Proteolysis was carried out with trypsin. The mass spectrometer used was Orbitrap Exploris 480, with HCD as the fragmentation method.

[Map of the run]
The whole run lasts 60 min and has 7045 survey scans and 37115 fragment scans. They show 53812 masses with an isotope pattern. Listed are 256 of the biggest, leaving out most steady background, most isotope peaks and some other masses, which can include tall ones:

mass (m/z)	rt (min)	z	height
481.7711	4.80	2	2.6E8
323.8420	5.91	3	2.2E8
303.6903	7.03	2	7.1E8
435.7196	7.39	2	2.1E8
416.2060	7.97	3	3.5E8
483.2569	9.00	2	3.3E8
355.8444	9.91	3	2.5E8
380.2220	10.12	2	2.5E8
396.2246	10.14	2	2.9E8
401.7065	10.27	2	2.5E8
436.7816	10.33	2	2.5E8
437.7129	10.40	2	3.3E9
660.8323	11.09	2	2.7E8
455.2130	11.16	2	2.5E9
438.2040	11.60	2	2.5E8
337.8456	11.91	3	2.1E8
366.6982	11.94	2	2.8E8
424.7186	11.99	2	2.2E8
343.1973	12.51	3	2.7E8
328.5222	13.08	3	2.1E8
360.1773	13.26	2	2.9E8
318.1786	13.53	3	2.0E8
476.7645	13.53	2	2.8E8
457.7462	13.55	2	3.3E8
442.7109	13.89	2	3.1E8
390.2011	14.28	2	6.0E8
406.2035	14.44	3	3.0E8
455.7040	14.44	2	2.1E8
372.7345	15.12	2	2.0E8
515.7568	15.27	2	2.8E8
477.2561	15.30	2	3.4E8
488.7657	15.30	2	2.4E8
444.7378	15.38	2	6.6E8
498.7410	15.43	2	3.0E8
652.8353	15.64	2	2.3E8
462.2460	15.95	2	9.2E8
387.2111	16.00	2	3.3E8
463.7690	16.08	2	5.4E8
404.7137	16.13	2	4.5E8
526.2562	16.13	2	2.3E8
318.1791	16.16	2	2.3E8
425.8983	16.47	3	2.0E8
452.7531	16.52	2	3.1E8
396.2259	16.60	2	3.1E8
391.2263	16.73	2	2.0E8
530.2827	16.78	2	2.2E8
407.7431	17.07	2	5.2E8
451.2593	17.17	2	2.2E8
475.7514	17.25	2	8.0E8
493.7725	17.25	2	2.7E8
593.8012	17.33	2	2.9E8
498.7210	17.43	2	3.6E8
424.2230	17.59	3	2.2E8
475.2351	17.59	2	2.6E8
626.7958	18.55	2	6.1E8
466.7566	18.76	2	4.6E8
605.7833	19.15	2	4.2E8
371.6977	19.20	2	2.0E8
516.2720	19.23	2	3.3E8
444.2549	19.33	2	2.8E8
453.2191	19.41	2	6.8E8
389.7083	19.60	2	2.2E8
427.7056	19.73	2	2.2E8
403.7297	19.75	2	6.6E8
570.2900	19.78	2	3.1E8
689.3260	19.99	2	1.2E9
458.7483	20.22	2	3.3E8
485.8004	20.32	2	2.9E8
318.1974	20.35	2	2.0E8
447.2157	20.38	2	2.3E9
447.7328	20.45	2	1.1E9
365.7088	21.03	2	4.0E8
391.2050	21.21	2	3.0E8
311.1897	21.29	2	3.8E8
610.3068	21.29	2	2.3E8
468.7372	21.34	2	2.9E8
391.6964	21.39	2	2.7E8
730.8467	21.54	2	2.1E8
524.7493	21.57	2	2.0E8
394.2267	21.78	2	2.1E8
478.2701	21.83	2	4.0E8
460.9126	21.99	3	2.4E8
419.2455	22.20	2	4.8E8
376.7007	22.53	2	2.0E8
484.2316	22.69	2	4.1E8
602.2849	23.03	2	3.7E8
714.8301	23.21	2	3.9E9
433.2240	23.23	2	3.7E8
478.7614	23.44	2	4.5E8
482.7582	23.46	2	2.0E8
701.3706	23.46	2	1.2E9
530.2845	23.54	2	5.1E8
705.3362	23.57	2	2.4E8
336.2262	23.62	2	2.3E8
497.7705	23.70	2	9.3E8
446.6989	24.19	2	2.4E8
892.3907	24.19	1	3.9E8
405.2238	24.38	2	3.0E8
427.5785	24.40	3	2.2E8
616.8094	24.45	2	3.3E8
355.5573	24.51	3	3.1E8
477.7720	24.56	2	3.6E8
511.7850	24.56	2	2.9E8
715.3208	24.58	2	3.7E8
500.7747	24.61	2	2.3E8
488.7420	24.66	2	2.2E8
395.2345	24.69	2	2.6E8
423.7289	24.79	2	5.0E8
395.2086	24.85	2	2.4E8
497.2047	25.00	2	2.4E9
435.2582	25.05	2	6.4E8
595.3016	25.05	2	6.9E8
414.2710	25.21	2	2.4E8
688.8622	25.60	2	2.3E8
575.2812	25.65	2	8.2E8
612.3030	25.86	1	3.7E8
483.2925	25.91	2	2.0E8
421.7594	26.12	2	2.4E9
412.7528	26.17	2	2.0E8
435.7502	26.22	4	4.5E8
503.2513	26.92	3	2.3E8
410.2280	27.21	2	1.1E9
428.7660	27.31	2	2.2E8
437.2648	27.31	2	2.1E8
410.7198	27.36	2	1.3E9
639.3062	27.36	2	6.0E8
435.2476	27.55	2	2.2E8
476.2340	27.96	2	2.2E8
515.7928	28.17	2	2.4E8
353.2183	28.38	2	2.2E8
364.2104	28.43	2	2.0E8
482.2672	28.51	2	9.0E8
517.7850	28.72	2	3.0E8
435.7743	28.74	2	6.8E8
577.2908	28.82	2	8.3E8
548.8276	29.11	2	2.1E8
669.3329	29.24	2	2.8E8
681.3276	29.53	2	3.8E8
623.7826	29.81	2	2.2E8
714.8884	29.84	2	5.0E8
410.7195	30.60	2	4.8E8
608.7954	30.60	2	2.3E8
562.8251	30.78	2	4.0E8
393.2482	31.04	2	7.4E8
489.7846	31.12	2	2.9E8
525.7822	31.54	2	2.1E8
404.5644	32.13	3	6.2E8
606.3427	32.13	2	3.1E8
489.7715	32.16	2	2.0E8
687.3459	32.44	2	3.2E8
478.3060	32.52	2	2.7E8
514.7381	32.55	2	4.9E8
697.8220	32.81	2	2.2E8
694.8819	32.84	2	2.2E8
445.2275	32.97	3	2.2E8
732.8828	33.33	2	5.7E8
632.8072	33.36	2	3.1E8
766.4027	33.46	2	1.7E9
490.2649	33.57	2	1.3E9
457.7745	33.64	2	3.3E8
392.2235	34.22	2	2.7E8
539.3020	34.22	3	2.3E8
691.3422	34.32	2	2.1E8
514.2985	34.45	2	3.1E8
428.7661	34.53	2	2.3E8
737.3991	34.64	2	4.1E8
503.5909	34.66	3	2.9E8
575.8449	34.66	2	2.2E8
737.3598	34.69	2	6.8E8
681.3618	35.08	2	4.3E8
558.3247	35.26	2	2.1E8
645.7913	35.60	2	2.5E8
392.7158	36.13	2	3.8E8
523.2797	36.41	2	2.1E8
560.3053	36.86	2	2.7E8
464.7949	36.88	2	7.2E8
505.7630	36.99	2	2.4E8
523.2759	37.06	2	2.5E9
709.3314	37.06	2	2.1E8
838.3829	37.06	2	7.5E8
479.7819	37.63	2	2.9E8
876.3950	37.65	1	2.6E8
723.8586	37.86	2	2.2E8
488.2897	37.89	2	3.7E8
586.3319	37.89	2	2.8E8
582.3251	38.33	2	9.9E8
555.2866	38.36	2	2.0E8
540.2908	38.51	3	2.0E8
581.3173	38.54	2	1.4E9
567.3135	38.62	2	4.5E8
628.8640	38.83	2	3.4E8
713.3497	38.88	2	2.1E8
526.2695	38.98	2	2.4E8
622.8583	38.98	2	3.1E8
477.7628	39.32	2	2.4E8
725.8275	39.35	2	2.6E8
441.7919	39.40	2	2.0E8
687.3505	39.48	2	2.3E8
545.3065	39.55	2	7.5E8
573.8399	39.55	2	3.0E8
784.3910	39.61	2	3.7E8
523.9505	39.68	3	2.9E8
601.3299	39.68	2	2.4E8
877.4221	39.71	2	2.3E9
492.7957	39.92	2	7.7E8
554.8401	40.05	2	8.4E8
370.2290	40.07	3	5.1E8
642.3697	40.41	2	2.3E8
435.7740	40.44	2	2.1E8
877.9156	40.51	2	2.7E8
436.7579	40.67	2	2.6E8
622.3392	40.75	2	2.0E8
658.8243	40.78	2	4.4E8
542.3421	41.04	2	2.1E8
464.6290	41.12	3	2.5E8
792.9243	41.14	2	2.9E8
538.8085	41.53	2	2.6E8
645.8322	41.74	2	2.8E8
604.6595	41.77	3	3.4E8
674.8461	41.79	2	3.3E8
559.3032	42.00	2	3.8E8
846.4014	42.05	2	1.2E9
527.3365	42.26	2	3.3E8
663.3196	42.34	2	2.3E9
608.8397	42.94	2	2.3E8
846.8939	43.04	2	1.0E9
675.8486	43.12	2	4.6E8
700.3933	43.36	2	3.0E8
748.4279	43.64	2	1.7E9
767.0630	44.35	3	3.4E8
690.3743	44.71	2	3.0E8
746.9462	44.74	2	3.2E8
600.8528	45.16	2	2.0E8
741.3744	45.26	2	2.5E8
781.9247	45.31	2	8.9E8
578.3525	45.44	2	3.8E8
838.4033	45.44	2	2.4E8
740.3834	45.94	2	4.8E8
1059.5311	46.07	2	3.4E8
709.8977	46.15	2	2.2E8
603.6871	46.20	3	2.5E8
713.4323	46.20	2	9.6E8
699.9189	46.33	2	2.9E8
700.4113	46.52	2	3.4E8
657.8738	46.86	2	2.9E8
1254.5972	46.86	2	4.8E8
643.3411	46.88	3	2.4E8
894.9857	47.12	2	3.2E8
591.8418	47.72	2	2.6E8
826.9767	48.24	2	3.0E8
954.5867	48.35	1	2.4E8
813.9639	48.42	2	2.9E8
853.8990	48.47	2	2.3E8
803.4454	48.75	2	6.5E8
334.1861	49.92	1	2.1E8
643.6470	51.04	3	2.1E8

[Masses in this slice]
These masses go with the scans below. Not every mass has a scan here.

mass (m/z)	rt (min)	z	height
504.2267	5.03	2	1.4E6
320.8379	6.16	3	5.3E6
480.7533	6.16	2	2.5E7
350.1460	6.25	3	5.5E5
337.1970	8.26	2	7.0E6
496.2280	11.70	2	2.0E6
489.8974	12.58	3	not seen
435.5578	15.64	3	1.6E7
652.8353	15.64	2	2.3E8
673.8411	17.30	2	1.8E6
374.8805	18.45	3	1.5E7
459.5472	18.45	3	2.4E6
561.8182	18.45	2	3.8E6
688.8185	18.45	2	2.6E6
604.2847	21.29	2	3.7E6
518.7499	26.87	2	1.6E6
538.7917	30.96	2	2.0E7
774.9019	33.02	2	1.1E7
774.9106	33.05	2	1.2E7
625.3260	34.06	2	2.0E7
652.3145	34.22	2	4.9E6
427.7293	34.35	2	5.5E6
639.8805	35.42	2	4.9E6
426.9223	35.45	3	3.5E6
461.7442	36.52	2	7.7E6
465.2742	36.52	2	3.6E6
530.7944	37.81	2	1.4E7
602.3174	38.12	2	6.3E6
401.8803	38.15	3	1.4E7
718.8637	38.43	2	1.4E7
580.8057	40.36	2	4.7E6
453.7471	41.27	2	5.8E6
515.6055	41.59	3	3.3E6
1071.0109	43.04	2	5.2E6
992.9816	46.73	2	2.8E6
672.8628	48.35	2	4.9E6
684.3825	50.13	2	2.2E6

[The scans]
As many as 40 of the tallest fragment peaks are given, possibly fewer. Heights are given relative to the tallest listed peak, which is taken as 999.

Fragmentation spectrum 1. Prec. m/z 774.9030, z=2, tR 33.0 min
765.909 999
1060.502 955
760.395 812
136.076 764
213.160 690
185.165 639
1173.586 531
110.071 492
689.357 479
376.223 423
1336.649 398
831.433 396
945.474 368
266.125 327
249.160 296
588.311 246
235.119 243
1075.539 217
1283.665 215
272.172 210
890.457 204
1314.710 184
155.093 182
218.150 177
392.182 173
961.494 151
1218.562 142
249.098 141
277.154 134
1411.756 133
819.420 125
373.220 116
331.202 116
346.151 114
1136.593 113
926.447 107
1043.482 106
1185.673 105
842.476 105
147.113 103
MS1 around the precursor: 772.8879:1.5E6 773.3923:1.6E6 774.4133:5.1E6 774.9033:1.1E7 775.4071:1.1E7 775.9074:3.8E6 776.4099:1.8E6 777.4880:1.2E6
Peak labels: 272.17: y2 +PR, 373.22: y3 +T, 588.31: y5 +SQ, 689.36: y6 +T, 760.40: y7 +A, 831.43: y8 +A, 945.47: y9 +N, 1060.50: y10 +D, 1173.59: y11 +L, 1336.65: y12 +Y, 213.16: b2 +LV, 376.22: b3 +Y, 961.49: b9, 1043.48: y10-17, 185.17: a2, 249.16: int(YL-28), 277.15: int(YL), 392.18: int(YLD), 136.08: immonium Y
First choice: LVYLDNAATSQTPR
Est. probability: 99%
Other candidates: none found
Likely interfering peptide: HQFAQSLNYEIAK (2+, m/z 774.90): 147.11: y1, 218.15: y2, 266.13: b2, 926.45: b8, 1136.59: y10, 1218.56: b10, 1283.67: y11

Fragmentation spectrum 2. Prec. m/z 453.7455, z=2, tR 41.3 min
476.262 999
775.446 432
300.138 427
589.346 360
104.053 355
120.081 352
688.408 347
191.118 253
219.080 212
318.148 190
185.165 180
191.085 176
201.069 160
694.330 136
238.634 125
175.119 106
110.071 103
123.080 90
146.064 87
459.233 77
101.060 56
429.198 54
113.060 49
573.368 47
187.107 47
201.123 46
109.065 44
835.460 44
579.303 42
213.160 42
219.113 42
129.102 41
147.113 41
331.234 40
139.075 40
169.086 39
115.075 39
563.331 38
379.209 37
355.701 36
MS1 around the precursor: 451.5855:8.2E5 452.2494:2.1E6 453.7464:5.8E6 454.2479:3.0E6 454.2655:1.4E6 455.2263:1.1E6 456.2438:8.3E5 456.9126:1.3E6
Peak labels: 175.12: y1 +R, 379.21: y3 +FG, 476.26: y4 +P, 238.63: y4(2+), 589.35: y5 +L, 688.41: y6 +V, 775.45: y7 +S, 219.08: b2 +MS, 318.15: b3 +V, 459.23: y4-17, 201.07: b2-18, 300.14: b3-18, 191.09: a2, 185.17: int(VL-28), 187.11: int(SV), 213.16: int(VL), 104.05: immonium M, 120.08: immonium F
First choice: MSVLPFGR
Est. probability: 99%
Other candidates: none found

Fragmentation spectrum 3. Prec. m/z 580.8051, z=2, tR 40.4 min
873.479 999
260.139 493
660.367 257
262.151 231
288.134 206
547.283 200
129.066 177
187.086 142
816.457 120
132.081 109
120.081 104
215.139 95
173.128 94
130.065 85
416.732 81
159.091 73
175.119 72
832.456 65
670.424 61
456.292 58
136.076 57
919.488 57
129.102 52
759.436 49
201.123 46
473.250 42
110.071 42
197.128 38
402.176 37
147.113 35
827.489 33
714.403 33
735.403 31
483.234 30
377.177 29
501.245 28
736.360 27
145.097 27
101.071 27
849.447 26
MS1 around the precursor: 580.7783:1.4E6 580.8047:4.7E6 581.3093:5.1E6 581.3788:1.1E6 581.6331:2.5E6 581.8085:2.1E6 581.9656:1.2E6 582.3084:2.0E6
Peak labels: 175.12: y1 +R, 262.15: y2 +S, 377.18: y3 +D, 547.28: y5 +GI, 660.37: y6 +I, 759.44: y7 +V, 816.46: y8 +G, 873.48: y9 +G, 288.13: b2 +TW, 402.18: b4 +GG, 501.25: b5 +V, 483.23: b5-18, 260.14: a2, 473.25: a5, 159.09: immonium W
First choice: TWGGVIGIDSR
Est. probability: 99%
Other candidates: none found

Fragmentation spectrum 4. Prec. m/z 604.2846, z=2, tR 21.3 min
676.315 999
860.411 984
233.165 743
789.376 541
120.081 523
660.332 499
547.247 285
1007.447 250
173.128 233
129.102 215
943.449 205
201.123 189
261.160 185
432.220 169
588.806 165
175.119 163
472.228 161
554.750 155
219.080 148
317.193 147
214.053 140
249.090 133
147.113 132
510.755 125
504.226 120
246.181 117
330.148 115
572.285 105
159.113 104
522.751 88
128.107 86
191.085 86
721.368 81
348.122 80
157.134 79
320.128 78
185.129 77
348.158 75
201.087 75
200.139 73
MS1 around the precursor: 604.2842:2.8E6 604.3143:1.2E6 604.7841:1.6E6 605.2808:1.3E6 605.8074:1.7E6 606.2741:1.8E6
Peak labels: 175.12: y1 +R, 317.19: y3 +AA, 432.22: y4 +D, 547.25: y5 +D, 660.33: y6 +L, 789.38: y7 +E, 860.41: y8 +A, 1007.45: y9 +M(ox), 504.23: y9(2+), 554.75: y10(2+) +T, 201.12: b2 +VT, 348.16: b3 +M(ox), 943.45: y9-64, 472.23: y9-64(2+), 522.75: y10-64(2+), 330.15: b3-18, 173.13: a2, 572.29: parent-64(2+), 191.09: int(M(ox)A-28), 201.09: int(AE), 219.08: int(M(ox)A), 249.09: int(TM(ox)), 320.13: int(TM(ox)A), 348.12: int(M(ox)AE)
First choice: VTM(ox)AELDDAAR
Est. probability: 99%
Other candidates: none found

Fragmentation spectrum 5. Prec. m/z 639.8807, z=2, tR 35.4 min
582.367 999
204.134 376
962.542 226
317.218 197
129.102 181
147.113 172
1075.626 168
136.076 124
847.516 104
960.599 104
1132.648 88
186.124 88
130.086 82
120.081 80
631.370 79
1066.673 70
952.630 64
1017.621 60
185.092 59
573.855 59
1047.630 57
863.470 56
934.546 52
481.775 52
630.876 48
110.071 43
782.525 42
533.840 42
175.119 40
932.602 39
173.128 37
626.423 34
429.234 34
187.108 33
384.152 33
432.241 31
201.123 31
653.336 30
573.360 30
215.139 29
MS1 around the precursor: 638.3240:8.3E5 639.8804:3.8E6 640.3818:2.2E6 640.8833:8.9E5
Peak labels: 147.11: y1 +K, 204.13: y2 +G, 317.22: y3 +L, 626.42: y6 +PLV, 782.53: y7 +R, 952.63: y9 +GI, 1066.67: y10 +N, 533.84: y10(2+), 582.37: y11(2+) +P, 384.15: b4, 653.34: b6 +IR, 863.47: b8 +PL, 432.24: b8(2+), 962.54: b9 +V, 481.78: b9(2+), 1075.63: b10 +L, 1132.65: b11 +G, 129.10: y1-18, 130.09: y1-17, 186.12: y2-18, 187.11: y2-17, 573.86: y11-17(2+), 185.09: a2, 934.55: a9, 1047.63: a10, 630.88: parent-18(2+), 631.37: parent-17(2+)
First choice: DPNGIRPLVLGK
Est. probability: 99%
Other candidates: none found

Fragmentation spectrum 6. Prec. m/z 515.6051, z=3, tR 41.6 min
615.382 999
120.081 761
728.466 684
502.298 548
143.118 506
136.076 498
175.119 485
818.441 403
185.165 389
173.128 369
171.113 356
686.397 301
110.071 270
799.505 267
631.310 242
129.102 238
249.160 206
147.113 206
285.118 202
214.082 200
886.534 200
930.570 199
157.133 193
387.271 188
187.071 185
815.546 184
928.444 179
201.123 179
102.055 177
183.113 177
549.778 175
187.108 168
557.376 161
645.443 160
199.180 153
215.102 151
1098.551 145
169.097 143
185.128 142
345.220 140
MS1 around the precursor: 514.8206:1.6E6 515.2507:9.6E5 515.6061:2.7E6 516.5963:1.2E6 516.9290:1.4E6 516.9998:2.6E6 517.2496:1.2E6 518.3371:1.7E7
Peak labels: 147.11: y1 +K, 928.44: y7, 1098.55: y9 +GI, 549.78: y9(2+), 631.31: y10(2+) +Y, 171.11: b2 +VA, 129.10: y1-18, 187.11: y3-17(2+), 143.12: a2, 136.08: immonium Y
First choice: VALYGIDYLM(ox)KDK
Est. probability: 90%
Other candidates: none found

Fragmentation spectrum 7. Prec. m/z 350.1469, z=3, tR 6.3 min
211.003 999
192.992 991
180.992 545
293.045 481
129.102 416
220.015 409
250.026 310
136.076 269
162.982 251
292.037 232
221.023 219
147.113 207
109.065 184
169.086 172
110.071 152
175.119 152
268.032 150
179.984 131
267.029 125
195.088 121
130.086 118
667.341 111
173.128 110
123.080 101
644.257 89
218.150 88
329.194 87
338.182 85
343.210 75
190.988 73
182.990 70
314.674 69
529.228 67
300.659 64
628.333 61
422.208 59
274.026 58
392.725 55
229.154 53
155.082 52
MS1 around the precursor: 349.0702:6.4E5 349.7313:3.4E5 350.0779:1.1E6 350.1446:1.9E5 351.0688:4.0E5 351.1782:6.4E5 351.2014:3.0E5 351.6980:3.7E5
Peak labels: 175.12: y1 +R, 529.23: y4 +GHC(cam), 644.26: y5 +D, 110.07: immonium H, 136.08: immonium Y
First choice: PSGYDGHC(cam)R
Est. probability: 55%
Other candidates: none of these 45%

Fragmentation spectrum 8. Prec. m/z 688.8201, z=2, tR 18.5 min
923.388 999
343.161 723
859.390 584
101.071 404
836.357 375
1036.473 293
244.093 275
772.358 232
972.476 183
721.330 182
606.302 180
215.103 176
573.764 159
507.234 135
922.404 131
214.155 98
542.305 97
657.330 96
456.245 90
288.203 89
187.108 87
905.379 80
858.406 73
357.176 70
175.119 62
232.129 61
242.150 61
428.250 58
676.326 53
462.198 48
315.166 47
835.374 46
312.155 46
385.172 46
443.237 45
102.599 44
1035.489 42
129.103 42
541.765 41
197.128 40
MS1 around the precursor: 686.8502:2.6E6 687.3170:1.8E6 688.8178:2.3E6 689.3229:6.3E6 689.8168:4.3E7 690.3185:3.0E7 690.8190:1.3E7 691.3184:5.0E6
Peak labels: 175.12: y1 +R, 288.20: y2 +I, 676.33: y6, 859.39: b8
First choice: DKDDNLTGDDIR
Est. probability: 90%
Other candidates: none found

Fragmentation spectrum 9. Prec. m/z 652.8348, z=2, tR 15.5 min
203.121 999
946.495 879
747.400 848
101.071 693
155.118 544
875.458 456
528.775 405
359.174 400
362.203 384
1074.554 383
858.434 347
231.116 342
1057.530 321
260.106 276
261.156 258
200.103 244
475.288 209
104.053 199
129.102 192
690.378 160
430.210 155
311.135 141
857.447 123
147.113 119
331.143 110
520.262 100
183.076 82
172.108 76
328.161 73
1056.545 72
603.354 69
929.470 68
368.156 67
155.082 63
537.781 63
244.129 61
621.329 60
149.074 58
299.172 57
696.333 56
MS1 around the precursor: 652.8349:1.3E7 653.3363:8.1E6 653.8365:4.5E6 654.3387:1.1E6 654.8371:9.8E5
Peak labels: 147.11: y1 +K, 261.16: y2 +N, 362.20: y3 +T, 475.29: y4 +L, 690.38: y6 +SQ, 747.40: y7 +G, 875.46: y8 +Q, 946.50: y9 +A, 1074.55: y10 +Q, 537.78: y10(2+), 231.12: b2 +VM, 359.17: b3 +Q, 430.21: b4 +A, 129.10: y1-18, 244.13: y2-17, 857.45: y8-18, 858.43: y8-17, 929.47: y9-17, 1056.55: y10-18, 1057.53: y10-17, 528.78: y10-18(2+), 203.12: a2, 172.11: int(QA-28), 200.10: int(QA), 260.11: int(MQ), 328.16: int(QAQ), 331.14: int(MQA), 101.07: immonium Q, 104.05: immonium M
First choice: VMQAQGSQLTNK
Est. probability: 99%
Other candidates: none found

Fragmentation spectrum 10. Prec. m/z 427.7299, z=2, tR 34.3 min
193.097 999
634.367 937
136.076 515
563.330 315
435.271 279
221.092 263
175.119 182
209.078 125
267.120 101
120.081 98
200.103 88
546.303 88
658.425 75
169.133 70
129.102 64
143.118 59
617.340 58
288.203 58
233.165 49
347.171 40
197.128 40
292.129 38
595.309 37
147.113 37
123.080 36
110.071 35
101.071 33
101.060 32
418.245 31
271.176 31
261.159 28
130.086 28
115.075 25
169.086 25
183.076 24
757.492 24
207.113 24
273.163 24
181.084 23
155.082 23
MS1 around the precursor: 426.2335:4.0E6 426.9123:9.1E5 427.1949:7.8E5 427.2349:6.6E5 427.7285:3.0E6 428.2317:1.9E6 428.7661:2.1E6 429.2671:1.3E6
Peak labels: 175.12: y1 +R, 288.20: y2 +L, 435.27: y3 +F, 563.33: y4 +Q, 634.37: y5 +A, 221.09: b2 +GY, 292.13: b3 +A, 271.18: y2-17, 418.25: y3-17, 546.30: y4-17, 617.34: y5-17, 193.10: a2, 200.10: int(AQ), 233.17: int(FL-28), 261.16: int(FL), 347.17: int(AQF), 101.07: immonium Q, 120.08: immonium F, 136.08: immonium Y
First choice: GYAQFLR
Est. probability: 98%
Other candidates: none found

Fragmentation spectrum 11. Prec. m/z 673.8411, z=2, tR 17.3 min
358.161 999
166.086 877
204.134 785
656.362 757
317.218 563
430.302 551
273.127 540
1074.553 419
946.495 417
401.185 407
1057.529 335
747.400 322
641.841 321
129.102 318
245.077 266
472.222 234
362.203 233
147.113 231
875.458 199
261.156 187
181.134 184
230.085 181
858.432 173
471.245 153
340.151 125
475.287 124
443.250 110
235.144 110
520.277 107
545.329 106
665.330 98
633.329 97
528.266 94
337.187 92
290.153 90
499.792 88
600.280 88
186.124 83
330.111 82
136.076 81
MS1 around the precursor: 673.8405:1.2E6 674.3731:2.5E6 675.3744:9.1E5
Relative to scan 9, the neutral mass is about 42.01 Da heavier. Recurring here: scan 9's y1, y2, y3, y4, y7, y8, y9 and y10. Shifted by that mass: scan 9's b2 to 273.13, b3 to 401.19, b4 to 472.22.
Peak labels: 147.11: y1 +K, 261.16: y2 +N, 362.20: y3 +T, 475.29: y4 +L, 747.40: y7 +GSQ, 875.46: y8 +Q, 946.50: y9 +A, 1074.55: y10 +Q, 273.13: b2 +(+26)-VM(ox), 401.19: b3 +Q, 472.22: b4 +A, 600.28: b5 +Q, 129.10: y1-18, 858.43: y8-17, 1057.53: y10-17, 337.19: b3-64, 641.84: parent-64(2+), 665.33: parent-17(2+)
First choice: (+26)-VM(ox)QAQGSQLTNK
Est. probability: 90%
Other candidates: none found

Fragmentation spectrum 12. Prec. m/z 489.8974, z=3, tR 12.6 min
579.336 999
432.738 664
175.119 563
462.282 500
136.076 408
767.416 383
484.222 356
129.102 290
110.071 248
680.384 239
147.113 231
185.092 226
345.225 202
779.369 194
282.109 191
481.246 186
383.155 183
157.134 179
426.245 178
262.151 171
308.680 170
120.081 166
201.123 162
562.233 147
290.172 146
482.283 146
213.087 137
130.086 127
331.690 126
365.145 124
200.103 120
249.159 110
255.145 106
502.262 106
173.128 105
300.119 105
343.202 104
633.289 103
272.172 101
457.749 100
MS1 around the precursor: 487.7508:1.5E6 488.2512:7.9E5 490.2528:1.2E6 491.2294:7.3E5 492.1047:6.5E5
Peak labels: 175.12: y1 +R, 345.23: y3 +AV, 308.68: y5(2+) +RD, 562.23: b9(2+), 484.22: parent-17(3+), 120.08: immonium F
First choice: REC(cam)FSGDRDAVR
Est. probability: 90%
Other candidates: none found

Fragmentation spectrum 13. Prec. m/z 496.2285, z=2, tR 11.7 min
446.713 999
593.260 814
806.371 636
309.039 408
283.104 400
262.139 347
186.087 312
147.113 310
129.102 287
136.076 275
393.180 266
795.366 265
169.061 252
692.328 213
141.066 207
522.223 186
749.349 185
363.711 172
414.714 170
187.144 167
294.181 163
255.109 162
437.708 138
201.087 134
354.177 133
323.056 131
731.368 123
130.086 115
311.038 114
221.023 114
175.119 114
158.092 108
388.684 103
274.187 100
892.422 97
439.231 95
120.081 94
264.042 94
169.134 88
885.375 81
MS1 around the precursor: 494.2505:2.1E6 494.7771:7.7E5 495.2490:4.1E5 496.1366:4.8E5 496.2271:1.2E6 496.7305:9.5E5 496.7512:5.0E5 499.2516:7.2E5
Peak labels: 147.11: y1 +K, 262.14: y2 +D, 393.18: y3 +M, 522.22: y4 +E, 593.26: y5 +A, 692.33: y6 +V, 749.35: y7 +G, 806.37: y8 +G, 186.09: b2 +AN, 129.10: y1-18, 130.09: y1-17, 169.06: b2-17, 283.10: b4-17, 158.09: a2, 201.09: int(AE)
First choice: ANGGVAEMDK
Est. probability: 99%
Other candidates: none found

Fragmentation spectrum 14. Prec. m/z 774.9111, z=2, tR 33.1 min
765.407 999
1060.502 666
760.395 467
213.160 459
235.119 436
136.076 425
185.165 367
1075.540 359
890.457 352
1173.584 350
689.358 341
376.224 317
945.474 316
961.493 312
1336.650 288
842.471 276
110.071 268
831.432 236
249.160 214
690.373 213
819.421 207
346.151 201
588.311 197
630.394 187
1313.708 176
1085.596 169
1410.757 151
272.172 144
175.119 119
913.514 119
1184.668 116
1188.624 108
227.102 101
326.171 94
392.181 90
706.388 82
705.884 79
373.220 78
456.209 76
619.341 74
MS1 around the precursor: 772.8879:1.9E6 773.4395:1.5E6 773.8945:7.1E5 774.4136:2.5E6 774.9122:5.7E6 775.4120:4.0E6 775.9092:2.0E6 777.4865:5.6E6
Same precursor as scan 1 and at about the same time. The peaks in common include scan 1's y5, y6, y7, y8, y9, y10, y11 and y12.
Peak labels: 175.12: y1 +R, 272.17: y2 +P, 373.22: y3 +T, 588.31: y5 +SQ, 689.36: y6 +T, 760.40: y7 +A, 831.43: y8 +A, 945.47: y9 +N, 1060.50: y10 +D, 1173.58: y11 +L, 1336.65: y12 +Y, 213.16: b2 +LV, 376.22: b3 +Y, 961.49: b9, 185.17: a2, 392.18: int(YLD), 136.08: immonium Y
First choice: LVYLDNAATSQTPR
Est. probability: 90%
Other candidates: none found

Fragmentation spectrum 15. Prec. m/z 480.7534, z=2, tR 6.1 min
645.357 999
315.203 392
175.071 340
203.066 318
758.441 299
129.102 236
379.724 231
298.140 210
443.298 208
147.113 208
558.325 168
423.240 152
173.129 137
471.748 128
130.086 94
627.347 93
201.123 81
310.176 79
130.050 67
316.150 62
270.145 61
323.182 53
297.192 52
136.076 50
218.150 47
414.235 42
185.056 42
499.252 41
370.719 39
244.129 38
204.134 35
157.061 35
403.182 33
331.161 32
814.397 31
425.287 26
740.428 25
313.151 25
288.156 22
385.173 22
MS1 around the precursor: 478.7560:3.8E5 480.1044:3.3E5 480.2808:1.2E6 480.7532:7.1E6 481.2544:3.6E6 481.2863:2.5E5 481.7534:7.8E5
Peak labels: 147.11: y1 +K, 218.15: y2 +A, 315.20: y3 +P, 443.30: y4 +K, 558.33: y5 +D, 645.36: y6 +S, 323.18: y6(2+), 758.44: y7 +L, 379.72: y7(2+), 423.24: y8(2+) +S, 203.07: b2 +DS, 316.15: b3 +L, 403.18: b4 +S, 814.40: b8, 129.10: y1-18, 130.09: y1-17, 201.12: y2-17, 297.19: y3-18, 425.29: y4-18, 627.35: y6-18, 740.43: y7-18, 370.72: y7-18(2+), 414.24: y8-18(2+), 185.06: b2-18, 298.14: b3-18, 385.17: b4-18, 175.07: a2, 288.16: a3, 471.75: parent-18(2+), 244.13: int(DK), 313.15: int(SDK-18), 331.16: int(SDK)
First choice: DSLSDKPAK
Est. probability: 99%
Other candidates: none found

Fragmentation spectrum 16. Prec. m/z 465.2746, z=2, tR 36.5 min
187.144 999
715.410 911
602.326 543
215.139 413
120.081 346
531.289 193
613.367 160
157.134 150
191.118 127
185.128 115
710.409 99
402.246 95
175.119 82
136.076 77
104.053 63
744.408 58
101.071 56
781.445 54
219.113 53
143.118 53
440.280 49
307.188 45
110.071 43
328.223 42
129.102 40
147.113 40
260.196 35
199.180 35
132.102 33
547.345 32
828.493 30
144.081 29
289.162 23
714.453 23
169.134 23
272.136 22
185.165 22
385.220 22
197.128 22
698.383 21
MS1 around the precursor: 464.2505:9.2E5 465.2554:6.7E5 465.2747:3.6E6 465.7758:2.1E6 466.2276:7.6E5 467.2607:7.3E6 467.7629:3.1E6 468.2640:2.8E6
Peak labels: 175.12: y1 +R, 289.16: y2 +N, 402.25: y3 +L, 531.29: y4 +E, 602.33: y5 +A, 715.41: y6 +L, 828.49: y7 +L, 215.14: b2 +TL, 328.22: b3 +L, 272.14: y2-17, 385.22: y3-17, 698.38: y6-17, 197.13: b2-18, 187.14: a2, 157.13: int(LA-28), 185.13: int(LA)
First choice: TLLAELNR
Est. probability: 99%
Other candidates: none found

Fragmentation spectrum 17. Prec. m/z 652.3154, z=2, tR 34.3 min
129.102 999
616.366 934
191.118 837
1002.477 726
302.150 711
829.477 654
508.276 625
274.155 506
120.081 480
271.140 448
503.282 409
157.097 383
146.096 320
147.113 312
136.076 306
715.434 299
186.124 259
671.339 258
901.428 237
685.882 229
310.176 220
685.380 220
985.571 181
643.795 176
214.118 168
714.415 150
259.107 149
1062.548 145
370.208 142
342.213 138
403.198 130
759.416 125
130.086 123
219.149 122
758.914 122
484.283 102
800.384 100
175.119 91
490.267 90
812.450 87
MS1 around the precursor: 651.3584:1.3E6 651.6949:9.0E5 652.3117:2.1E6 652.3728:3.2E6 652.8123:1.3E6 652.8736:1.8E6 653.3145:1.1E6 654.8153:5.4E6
Peak labels: 147.11: y1 +K, 310.18: y2 +Y, 508.28: y4 +PT, 671.34: y5 +Y, 800.38: y6 +E, 901.43: y7 +T, 1002.48: y8 +T, 302.15: b2 +(+26)-FQ, 403.20: b3 +T, 129.10: y1-18, 130.09: y1-17, 490.27: y4-18, 146.10: a1, 274.16: a2, 643.80: parent-17(2+), 120.08: immonium F, 136.08: immonium Y
First choice: (+26)-FQTTEYPTYK
Est. probability: 85%
Other candidates: none of these 15%

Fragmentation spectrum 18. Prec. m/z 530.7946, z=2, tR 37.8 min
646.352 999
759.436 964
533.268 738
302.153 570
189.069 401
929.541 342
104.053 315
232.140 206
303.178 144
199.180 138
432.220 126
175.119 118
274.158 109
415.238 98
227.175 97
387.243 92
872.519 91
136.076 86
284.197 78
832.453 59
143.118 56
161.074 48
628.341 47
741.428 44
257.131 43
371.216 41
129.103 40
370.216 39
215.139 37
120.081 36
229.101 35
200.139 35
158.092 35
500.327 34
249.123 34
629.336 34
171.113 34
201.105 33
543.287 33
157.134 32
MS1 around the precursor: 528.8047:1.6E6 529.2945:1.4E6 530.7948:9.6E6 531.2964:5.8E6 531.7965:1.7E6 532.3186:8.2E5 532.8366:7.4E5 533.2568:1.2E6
Peak labels: 175.12: y1 +R, 303.18: y3 +GA, 432.22: y4 +E, 533.27: y5 +T, 646.35: y6 +L, 759.44: y7 +L, 872.52: y8 +I, 929.54: y9 +G, 189.07: b2 +MG, 302.15: b3 +I, 415.24: b4 +L, 158.09: y1-17, 628.34: y6-18, 741.43: y7-18, 371.22: y7-18(2+), 161.07: a2, 274.16: a3, 387.24: a4, 143.12: int(GI-28), 171.11: int(GI), 199.18: int(IL-28), 215.14: int(LT), 227.18: int(IL), 284.20: int(GIL), 104.05: immonium M
First choice: MGILLTEGAR
Est. probability: 99%
Other candidates: none found

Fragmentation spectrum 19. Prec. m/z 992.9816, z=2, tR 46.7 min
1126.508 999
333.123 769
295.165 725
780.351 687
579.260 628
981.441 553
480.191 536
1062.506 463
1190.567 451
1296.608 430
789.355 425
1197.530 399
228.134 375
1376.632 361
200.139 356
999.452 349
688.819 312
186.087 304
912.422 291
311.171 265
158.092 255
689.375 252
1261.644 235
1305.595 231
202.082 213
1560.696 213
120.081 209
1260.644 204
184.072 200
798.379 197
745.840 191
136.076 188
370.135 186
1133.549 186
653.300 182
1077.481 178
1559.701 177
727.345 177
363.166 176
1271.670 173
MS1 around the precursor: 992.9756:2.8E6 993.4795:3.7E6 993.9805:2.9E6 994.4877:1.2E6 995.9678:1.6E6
Peak labels: 1126.51: y10, 1197.53: y11 +A, 1296.61: y12 +V, 228.13: b2 +NI, 689.38: b6, 1062.51: y10-64, 1133.55: y11-64, 311.17: b3-18, 200.14: a2, 363.17: int(TFN), 120.08: immonium F
First choice: NITFNVVAPGFVDTDM(ox)TK
Est. probability: 60%
Other candidates: none of these 40%

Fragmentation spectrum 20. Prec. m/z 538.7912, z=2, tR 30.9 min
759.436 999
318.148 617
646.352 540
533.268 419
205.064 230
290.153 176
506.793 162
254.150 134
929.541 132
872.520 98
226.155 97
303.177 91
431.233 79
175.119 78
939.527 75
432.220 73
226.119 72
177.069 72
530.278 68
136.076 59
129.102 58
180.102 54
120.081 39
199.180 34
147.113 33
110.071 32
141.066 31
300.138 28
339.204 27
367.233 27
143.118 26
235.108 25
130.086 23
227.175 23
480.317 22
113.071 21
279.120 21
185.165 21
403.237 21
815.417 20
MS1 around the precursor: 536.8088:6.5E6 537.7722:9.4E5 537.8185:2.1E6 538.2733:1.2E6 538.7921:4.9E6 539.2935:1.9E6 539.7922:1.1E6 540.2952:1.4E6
Against scan 18, this peptide measures about 15.99 Da heavier. The peaks in common include that scan's y1, y3, y4, y5, y6, y7, y8 and y9. Moved by the same mass: that scan's b2 to 205.06, b3 to 318.15, b4 to 431.23.
Peak labels: 175.12: y1 +R, 303.18: y3 +GA, 432.22: y4 +E, 533.27: y5 +T, 646.35: y6 +L, 759.44: y7 +L, 872.52: y8 +I, 929.54: y9 +G, 205.06: b2 +M(ox)G, 318.15: b3 +I, 431.23: b4 +L, 141.07: b2-64, 254.15: b3-64, 300.14: b3-18, 367.23: b4-64, 480.32: b5-64, 177.07: a2, 290.15: a3, 403.24: a4, 506.79: parent-64(2+), 530.28: parent-17(2+), 199.18: int(IL-28), 227.18: int(IL)
First choice: M(ox)GILLTEGAR
Est. probability: 99%
Other candidates: none found

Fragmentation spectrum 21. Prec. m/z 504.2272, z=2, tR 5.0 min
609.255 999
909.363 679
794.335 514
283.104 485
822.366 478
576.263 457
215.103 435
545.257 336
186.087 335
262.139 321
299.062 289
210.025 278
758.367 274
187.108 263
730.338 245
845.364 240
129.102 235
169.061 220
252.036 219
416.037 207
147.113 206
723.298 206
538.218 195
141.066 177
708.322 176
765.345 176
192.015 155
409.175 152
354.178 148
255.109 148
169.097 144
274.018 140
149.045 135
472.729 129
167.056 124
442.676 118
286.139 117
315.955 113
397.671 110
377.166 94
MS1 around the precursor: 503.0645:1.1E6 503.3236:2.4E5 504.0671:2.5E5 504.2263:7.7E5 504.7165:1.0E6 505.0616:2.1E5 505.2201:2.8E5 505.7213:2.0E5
Against scan 13, this peptide measures about 16.00 Da heavier. Recurring here: scan 13's b2, y1 and y2. Shifted by that mass: that scan's y3 to 409.18, y4 to 538.22, y5 to 609.26, y6 to 708.32, y7 to 765.35.
Peak labels: 147.11: y1 +K, 262.14: y2 +D, 409.18: y3 +M(ox), 538.22: y4 +E, 609.26: y5 +A, 708.32: y6 +V, 765.35: y7 +G, 822.37: y8 +G, 186.09: b2 +AN, 129.10: y1-18, 545.26: y5-64, 758.37: y8-64, 169.06: b2-17, 283.10: b4-17
First choice: ANGGVAEM(ox)DK
Est. probability: 99%
Other candidates: none found
Likely interfering peptide: VDAM(ox)AQDDK (2+, m/z 504.72): 215.10: b2, 286.14: b3, 377.17: y3, 576.26: y5, 723.30: y6, 794.34: y7, 909.36: y8

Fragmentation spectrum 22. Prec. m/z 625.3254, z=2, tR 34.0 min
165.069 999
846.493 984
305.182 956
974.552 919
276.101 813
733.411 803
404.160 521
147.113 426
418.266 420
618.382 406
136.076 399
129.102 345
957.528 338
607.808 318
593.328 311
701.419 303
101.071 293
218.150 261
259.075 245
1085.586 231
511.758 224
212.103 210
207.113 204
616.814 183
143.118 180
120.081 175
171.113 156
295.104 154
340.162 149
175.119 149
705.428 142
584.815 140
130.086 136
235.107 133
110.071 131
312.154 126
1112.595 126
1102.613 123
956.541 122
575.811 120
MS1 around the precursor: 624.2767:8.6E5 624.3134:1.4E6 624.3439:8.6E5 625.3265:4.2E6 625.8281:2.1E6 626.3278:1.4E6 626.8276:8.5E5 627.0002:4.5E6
Peak labels: 147.11: y1 +K, 218.15: y2 +A, 305.18: y3 +S, 418.27: y4 +I, 618.38: y6 +SI, 733.41: y7 +D, 846.49: y8 +L, 974.55: y9 +Q, 1102.61: y10 +Q, 276.10: b2 +M(ox)Q, 404.16: b3 +Q, 129.10: y1-18, 130.09: y1-17, 956.54: y9-18, 957.53: y9-17, 1085.59: y10-17, 212.10: b2-64, 259.08: b2-17, 340.16: b3-64, 593.33: parent-64(2+), 616.81: parent-17(2+), 101.07: immonium Q
First choice: M(ox)QQLDSIISAK
Est. probability: 99%
Other candidates: none found

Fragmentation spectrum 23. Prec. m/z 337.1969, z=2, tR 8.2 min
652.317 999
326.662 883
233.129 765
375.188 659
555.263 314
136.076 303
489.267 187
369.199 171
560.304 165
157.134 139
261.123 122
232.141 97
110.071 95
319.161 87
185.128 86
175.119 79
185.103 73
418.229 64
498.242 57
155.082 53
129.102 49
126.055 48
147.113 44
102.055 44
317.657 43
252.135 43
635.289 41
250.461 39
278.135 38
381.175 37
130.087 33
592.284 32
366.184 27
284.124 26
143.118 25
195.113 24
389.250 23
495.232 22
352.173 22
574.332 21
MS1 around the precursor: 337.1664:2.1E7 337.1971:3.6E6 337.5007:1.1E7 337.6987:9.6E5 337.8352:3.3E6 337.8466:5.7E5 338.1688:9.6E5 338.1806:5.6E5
Peak labels: 147.11: y1 +K, 319.16: y3 +GD, 418.23: y4 +V, 489.27: y5 +A, 560.30: y6 +A, 185.13: b2 +LA, 129.10: y1-18, 130.09: y1-17, 157.13: a2
First choice: LAAVGDK
Est. probability: 90%
Other candidates: none found

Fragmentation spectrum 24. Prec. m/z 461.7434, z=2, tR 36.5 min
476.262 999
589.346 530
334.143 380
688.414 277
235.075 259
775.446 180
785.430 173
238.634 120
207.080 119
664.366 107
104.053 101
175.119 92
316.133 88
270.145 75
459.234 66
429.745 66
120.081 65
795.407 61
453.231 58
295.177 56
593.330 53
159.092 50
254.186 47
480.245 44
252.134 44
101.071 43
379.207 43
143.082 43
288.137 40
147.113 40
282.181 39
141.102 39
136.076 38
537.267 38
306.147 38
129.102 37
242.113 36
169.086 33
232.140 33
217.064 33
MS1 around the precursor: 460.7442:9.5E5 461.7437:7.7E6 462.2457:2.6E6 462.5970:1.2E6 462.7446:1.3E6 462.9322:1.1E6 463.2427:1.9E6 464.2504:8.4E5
Compared with scan 2, the neutral mass is about 16.00 Da heavier. The peaks in common include scan 2's y1, y3, y4, y4(2+), y5, y6 and y7. Shifted by that mass: scan 2's b2 to 235.08, b3 to 334.14.
Peak labels: 175.12: y1 +R, 232.14: y2 +G, 379.21: y3 +F, 476.26: y4 +P, 238.63: y4(2+), 589.35: y5 +L, 295.18: y5(2+), 688.41: y6 +V, 775.45: y7 +S, 235.08: b2 +M(ox)S, 334.14: b3 +V, 459.23: y4-17, 217.06: b2-18, 270.15: b3-64, 316.13: b3-18, 207.08: a2, 306.15: a3, 429.75: parent-64(2+), 453.23: parent-17(2+), 104.05: immonium M, 120.08: immonium F
First choice: M(ox)SVLPFGR
Est. probability: 99%
Other candidates: none found

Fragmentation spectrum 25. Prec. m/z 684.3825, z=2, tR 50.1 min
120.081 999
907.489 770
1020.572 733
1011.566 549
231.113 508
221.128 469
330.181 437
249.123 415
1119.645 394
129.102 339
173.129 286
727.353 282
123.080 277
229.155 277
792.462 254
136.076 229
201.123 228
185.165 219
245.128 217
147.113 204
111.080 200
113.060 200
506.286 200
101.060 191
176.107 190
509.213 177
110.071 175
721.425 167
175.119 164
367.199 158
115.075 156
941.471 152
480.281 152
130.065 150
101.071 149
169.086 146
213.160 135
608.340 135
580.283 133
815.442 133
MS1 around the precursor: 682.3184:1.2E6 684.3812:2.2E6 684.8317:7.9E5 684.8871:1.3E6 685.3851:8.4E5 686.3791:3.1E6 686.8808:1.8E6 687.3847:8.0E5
Peak labels: 147.11: y1 +K, 367.20: y3 +GY, 480.28: y4 +L, 608.34: y5 +Q, 721.43: y6 +L, 792.46: y7 +A, 907.49: y8 +D, 1020.57: y9 +L, 1119.65: y10 +V, 249.12: b2 +FT, 129.10: y1-18, 231.11: b2-18, 330.18: b3-18, 221.13: a2, 173.13: int(TV-28), 185.17: int(VL-28), 201.12: int(TV), 213.16: int(VL), 101.07: immonium Q, 120.08: immonium F, 136.08: immonium Y
First choice: FTVLDALQLGYK
Est. probability: 99%
Other candidates: none found

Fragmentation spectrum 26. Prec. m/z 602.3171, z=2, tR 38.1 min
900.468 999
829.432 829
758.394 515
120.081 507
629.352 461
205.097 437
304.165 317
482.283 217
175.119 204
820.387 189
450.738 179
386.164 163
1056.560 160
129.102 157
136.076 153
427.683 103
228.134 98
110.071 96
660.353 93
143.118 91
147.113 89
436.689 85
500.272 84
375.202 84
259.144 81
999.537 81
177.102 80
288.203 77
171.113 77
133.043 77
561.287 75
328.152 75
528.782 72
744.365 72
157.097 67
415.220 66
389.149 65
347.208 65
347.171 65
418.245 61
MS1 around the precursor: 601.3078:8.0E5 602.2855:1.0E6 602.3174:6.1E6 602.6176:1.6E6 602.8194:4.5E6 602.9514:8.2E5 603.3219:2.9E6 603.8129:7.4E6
Peak labels: 175.12: y1 +R, 288.20: y2 +I, 482.28: y4 +GH, 629.35: y5 +F, 758.39: y6 +E, 829.43: y7 +A, 415.22: y7(2+), 900.47: y8 +A, 450.74: y8(2+), 999.54: y9 +V, 500.27: y9(2+), 1056.56: y10 +G, 528.78: y10(2+), 205.10: b2 +FG, 304.17: b3 +V, 375.20: b4 +A, 177.10: a2, 347.21: a4, 129.10: int(GV-28), 143.12: int(VA-28), 157.10: int(GV), 171.11: int(VA), 228.13: int(GVA), 110.07: immonium H, 120.08: immonium F
First choice: FGVAAEFGHIR
Est. probability: 99%
Other candidates: none found

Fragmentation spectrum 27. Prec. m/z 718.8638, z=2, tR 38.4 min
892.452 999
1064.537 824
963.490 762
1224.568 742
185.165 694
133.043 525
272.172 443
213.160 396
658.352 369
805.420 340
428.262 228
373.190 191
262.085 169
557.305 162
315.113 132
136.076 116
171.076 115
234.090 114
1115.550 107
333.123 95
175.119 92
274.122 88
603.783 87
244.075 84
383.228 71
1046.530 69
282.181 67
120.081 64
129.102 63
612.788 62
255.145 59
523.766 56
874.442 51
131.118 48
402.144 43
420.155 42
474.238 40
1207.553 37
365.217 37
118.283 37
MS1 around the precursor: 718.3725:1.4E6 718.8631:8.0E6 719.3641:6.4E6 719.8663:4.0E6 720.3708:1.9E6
Peak labels: 175.12: y1 +R, 272.17: y2 +P, 428.26: y4 +GV, 557.31: y5 +E, 658.35: y6 +T, 805.42: y7 +F, 892.45: y8 +S, 963.49: y9 +A, 1064.54: y10 +T, 1224.57: y11 +C(cam), 612.79: y11(2+), 213.16: b2 +VL, 373.19: b3 +C(cam), 474.24: b4 +T, 255.15: y2-17, 874.44: y8-18, 1046.53: y10-18, 523.77: y10-18(2+), 603.78: y11-18(2+), 185.17: a2, 234.09: int(C(cam)T-28), 244.08: int(C(cam)T-18), 262.09: int(C(cam)T), 274.12: int(LC(cam)), 315.11: int(C(cam)TA-18), 333.12: int(C(cam)TA), 420.16: int(C(cam)TAS), 120.08: immonium F, 133.04: immonium C(cam)
First choice: VLC(cam)TASFTEGVPR
Est. probability: 99%
Other candidates: none found

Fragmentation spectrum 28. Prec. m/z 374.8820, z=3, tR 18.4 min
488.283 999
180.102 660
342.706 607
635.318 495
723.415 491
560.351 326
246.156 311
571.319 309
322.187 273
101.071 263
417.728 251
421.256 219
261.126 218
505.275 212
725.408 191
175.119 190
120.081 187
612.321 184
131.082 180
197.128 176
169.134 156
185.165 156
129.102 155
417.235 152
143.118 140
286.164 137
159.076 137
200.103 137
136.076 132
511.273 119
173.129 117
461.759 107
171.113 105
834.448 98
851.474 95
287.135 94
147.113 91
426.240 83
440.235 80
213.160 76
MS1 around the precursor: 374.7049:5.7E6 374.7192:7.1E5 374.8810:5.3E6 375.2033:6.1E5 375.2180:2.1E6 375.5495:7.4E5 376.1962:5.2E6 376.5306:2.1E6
Peak labels: 175.12: y1 +R, 246.16: y2 +A, 440.24: y4 +GH, 511.27: y5 +A, 612.32: y6 +T, 725.41: y7 +L, 171.11: b2 +VA, 143.12: a2
First choice: VAAGVLTAGHAR
Est. probability: 90%
Other candidates: none found

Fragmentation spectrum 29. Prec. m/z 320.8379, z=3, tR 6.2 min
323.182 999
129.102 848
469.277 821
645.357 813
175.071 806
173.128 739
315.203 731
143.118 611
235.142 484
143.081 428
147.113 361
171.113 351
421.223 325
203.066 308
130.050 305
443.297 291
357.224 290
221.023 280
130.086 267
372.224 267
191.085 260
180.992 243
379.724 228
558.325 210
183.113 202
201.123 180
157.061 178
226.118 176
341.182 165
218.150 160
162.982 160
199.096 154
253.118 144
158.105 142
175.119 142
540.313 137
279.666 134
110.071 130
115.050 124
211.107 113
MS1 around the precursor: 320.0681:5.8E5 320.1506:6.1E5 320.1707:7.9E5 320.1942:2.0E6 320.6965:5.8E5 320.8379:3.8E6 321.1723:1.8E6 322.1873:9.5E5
Same neutral mass as scan 15, at another charge and at about the same time. Recurring here: scan 15's y1, y2, y3, y4, y5, y6, y6(2+) and y7(2+).
Peak labels: 147.11: y1 +K, 218.15: y2 +A, 315.20: y3 +P, 158.11: y3(2+), 443.30: y4 +K, 558.33: y5 +D, 279.67: y5(2+), 645.36: y6 +S, 323.18: y6(2+), 379.72: y7(2+) +L, 203.07: b2 +DS, 129.10: y1-18, 130.09: y1-17, 201.12: y2-17, 540.31: y5-18, 175.07: a2, 341.18: int(DKP)
First choice: DSLSDKPAK
Est. probability: 99%
Other candidates: none found

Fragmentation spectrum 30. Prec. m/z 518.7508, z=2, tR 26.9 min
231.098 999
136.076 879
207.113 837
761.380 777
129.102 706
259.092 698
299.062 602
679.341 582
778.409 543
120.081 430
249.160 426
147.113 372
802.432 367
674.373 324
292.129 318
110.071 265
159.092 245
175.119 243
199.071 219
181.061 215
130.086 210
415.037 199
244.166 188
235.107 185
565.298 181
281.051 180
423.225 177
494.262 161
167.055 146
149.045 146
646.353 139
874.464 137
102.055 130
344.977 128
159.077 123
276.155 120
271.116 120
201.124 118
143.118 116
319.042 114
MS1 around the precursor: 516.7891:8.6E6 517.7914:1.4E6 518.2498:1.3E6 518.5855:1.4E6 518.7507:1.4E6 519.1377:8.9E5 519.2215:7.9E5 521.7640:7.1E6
Peak labels: 147.11: y1 +K, 276.16: y2 +E, 423.23: y3 +F, 494.26: y4 +A, 565.30: y5 +A, 679.34: y6 +N, 129.10: y1-18, 130.09: y1-17, 102.06: immonium E, 120.08: immonium F
First choice: DEINAAFEK
Est. probability: 98%
Other candidates: none found

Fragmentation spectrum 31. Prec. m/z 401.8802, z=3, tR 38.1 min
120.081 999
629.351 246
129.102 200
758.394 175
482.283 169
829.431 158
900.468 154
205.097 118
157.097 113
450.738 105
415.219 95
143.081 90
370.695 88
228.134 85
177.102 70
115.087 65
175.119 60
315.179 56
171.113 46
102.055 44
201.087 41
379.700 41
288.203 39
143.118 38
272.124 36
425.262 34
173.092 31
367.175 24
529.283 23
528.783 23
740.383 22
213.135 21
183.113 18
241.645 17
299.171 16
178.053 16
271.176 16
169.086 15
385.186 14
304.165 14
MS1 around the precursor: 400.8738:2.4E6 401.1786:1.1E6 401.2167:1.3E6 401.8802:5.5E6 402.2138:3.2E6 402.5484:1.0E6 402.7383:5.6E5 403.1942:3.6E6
Same neutral mass as scan 26, at another charge and at about the same time. Shared peaks include that scan's y4, y5, y6, y7, y7(2+), y8, y8(2+) and y10(2+).
Peak labels: 175.12: y1 +R, 288.20: y2 +I, 425.26: y3 +H, 213.14: y3(2+), 482.28: y4 +G, 241.65: y4(2+), 629.35: y5 +F, 315.18: y5(2+), 758.39: y6 +E, 379.70: y6(2+), 829.43: y7 +A, 415.22: y7(2+), 900.47: y8 +A, 450.74: y8(2+), 528.78: y10(2+) +GV, 205.10: b2 +FG, 304.17: b3 +V, 271.18: y2-17, 740.38: y6-18, 370.70: y6-18(2+), 177.10: a2, 115.09: int(AA-28), 129.10: int(GV-28), 143.08: int(AA), 143.12: int(VA-28), 157.10: int(GV), 171.11: int(VA), 173.09: int(AE-28), 201.09: int(AE), 228.13: int(GVA), 272.12: int(AAE), 299.17: int(GVAA), 102.06: immonium E, 120.08: immonium F, 529.28: y10(2+) iso1
First choice: FGVAAEFGHIR
Est. probability: 99%
Other candidates: none found

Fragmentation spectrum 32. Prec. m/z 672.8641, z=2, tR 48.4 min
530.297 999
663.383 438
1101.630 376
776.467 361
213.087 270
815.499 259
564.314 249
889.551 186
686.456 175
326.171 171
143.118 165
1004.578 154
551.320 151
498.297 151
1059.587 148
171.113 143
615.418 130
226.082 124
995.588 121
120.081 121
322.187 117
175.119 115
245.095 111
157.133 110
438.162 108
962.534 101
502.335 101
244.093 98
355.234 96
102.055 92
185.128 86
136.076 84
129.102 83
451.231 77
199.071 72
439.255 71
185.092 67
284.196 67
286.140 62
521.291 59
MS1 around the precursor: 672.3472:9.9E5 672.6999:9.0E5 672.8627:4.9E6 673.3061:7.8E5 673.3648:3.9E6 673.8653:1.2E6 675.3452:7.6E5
Peak labels: 175.12: y1 +R, 502.34: y4 +TLL, 615.42: y5 +L, 686.46: y6 +A, 815.50: y7 +E, 962.53: y8 +M(ox), 1059.59: y9 +P, 530.30: y9(2+), 171.11: b2 +GL, 286.14: b3 +D, 995.59: y9-64, 498.30: y9-64(2+), 521.29: y9-18(2+), 143.12: a2, 326.17: int(LDP), 102.06: immonium E
First choice: GLDPM(ox)EALTLLR
Est. probability: 99%
Other candidates: none found

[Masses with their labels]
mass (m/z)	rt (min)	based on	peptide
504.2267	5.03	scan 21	ANGGVAEM(ox)DK
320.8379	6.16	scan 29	DSLSDKPAK
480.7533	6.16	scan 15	DSLSDKPAK
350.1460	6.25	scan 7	PSGYDGHC(cam)R (uncertain)
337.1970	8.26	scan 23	LAAVGDK
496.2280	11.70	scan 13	ANGGVAEMDK
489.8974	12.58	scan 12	REC(cam)FSGDRDAVR
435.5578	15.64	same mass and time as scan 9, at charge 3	VMQAQGSQLTNK
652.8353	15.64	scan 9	VMQAQGSQLTNK
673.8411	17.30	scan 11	(+26)-VM(ox)QAQGSQLTNK
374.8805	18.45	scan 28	VAAGVLTAGHAR
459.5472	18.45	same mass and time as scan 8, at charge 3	DKDDNLTGDDIR
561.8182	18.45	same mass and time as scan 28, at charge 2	VAAGVLTAGHAR
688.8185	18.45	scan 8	DKDDNLTGDDIR
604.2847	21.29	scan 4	VTM(ox)AELDDAAR
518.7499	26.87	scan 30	DEINAAFEK
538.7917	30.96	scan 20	M(ox)GILLTEGAR
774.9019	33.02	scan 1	LVYLDNAATSQTPR
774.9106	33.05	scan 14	LVYLDNAATSQTPR
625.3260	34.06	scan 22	M(ox)QQLDSIISAK
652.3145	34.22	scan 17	(+26)-FQTTEYPTYK
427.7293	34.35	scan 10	GYAQFLR
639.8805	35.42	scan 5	DPNGIRPLVLGK
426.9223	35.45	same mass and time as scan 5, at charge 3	DPNGIRPLVLGK
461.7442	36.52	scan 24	M(ox)SVLPFGR
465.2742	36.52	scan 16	TLLAELNR
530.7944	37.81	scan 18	MGILLTEGAR
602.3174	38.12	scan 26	FGVAAEFGHIR
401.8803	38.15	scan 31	FGVAAEFGHIR
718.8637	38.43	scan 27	VLC(cam)TASFTEGVPR
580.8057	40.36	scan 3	TWGGVIGIDSR
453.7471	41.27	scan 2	MSVLPFGR
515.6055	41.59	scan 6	VALYGIDYLM(ox)KDK
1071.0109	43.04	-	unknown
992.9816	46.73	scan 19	NITFNVVAPGFVDTDM(ox)TK (uncertain)
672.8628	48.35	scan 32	GLDPM(ox)EALTLLR
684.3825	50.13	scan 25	FTVLDALQLGYK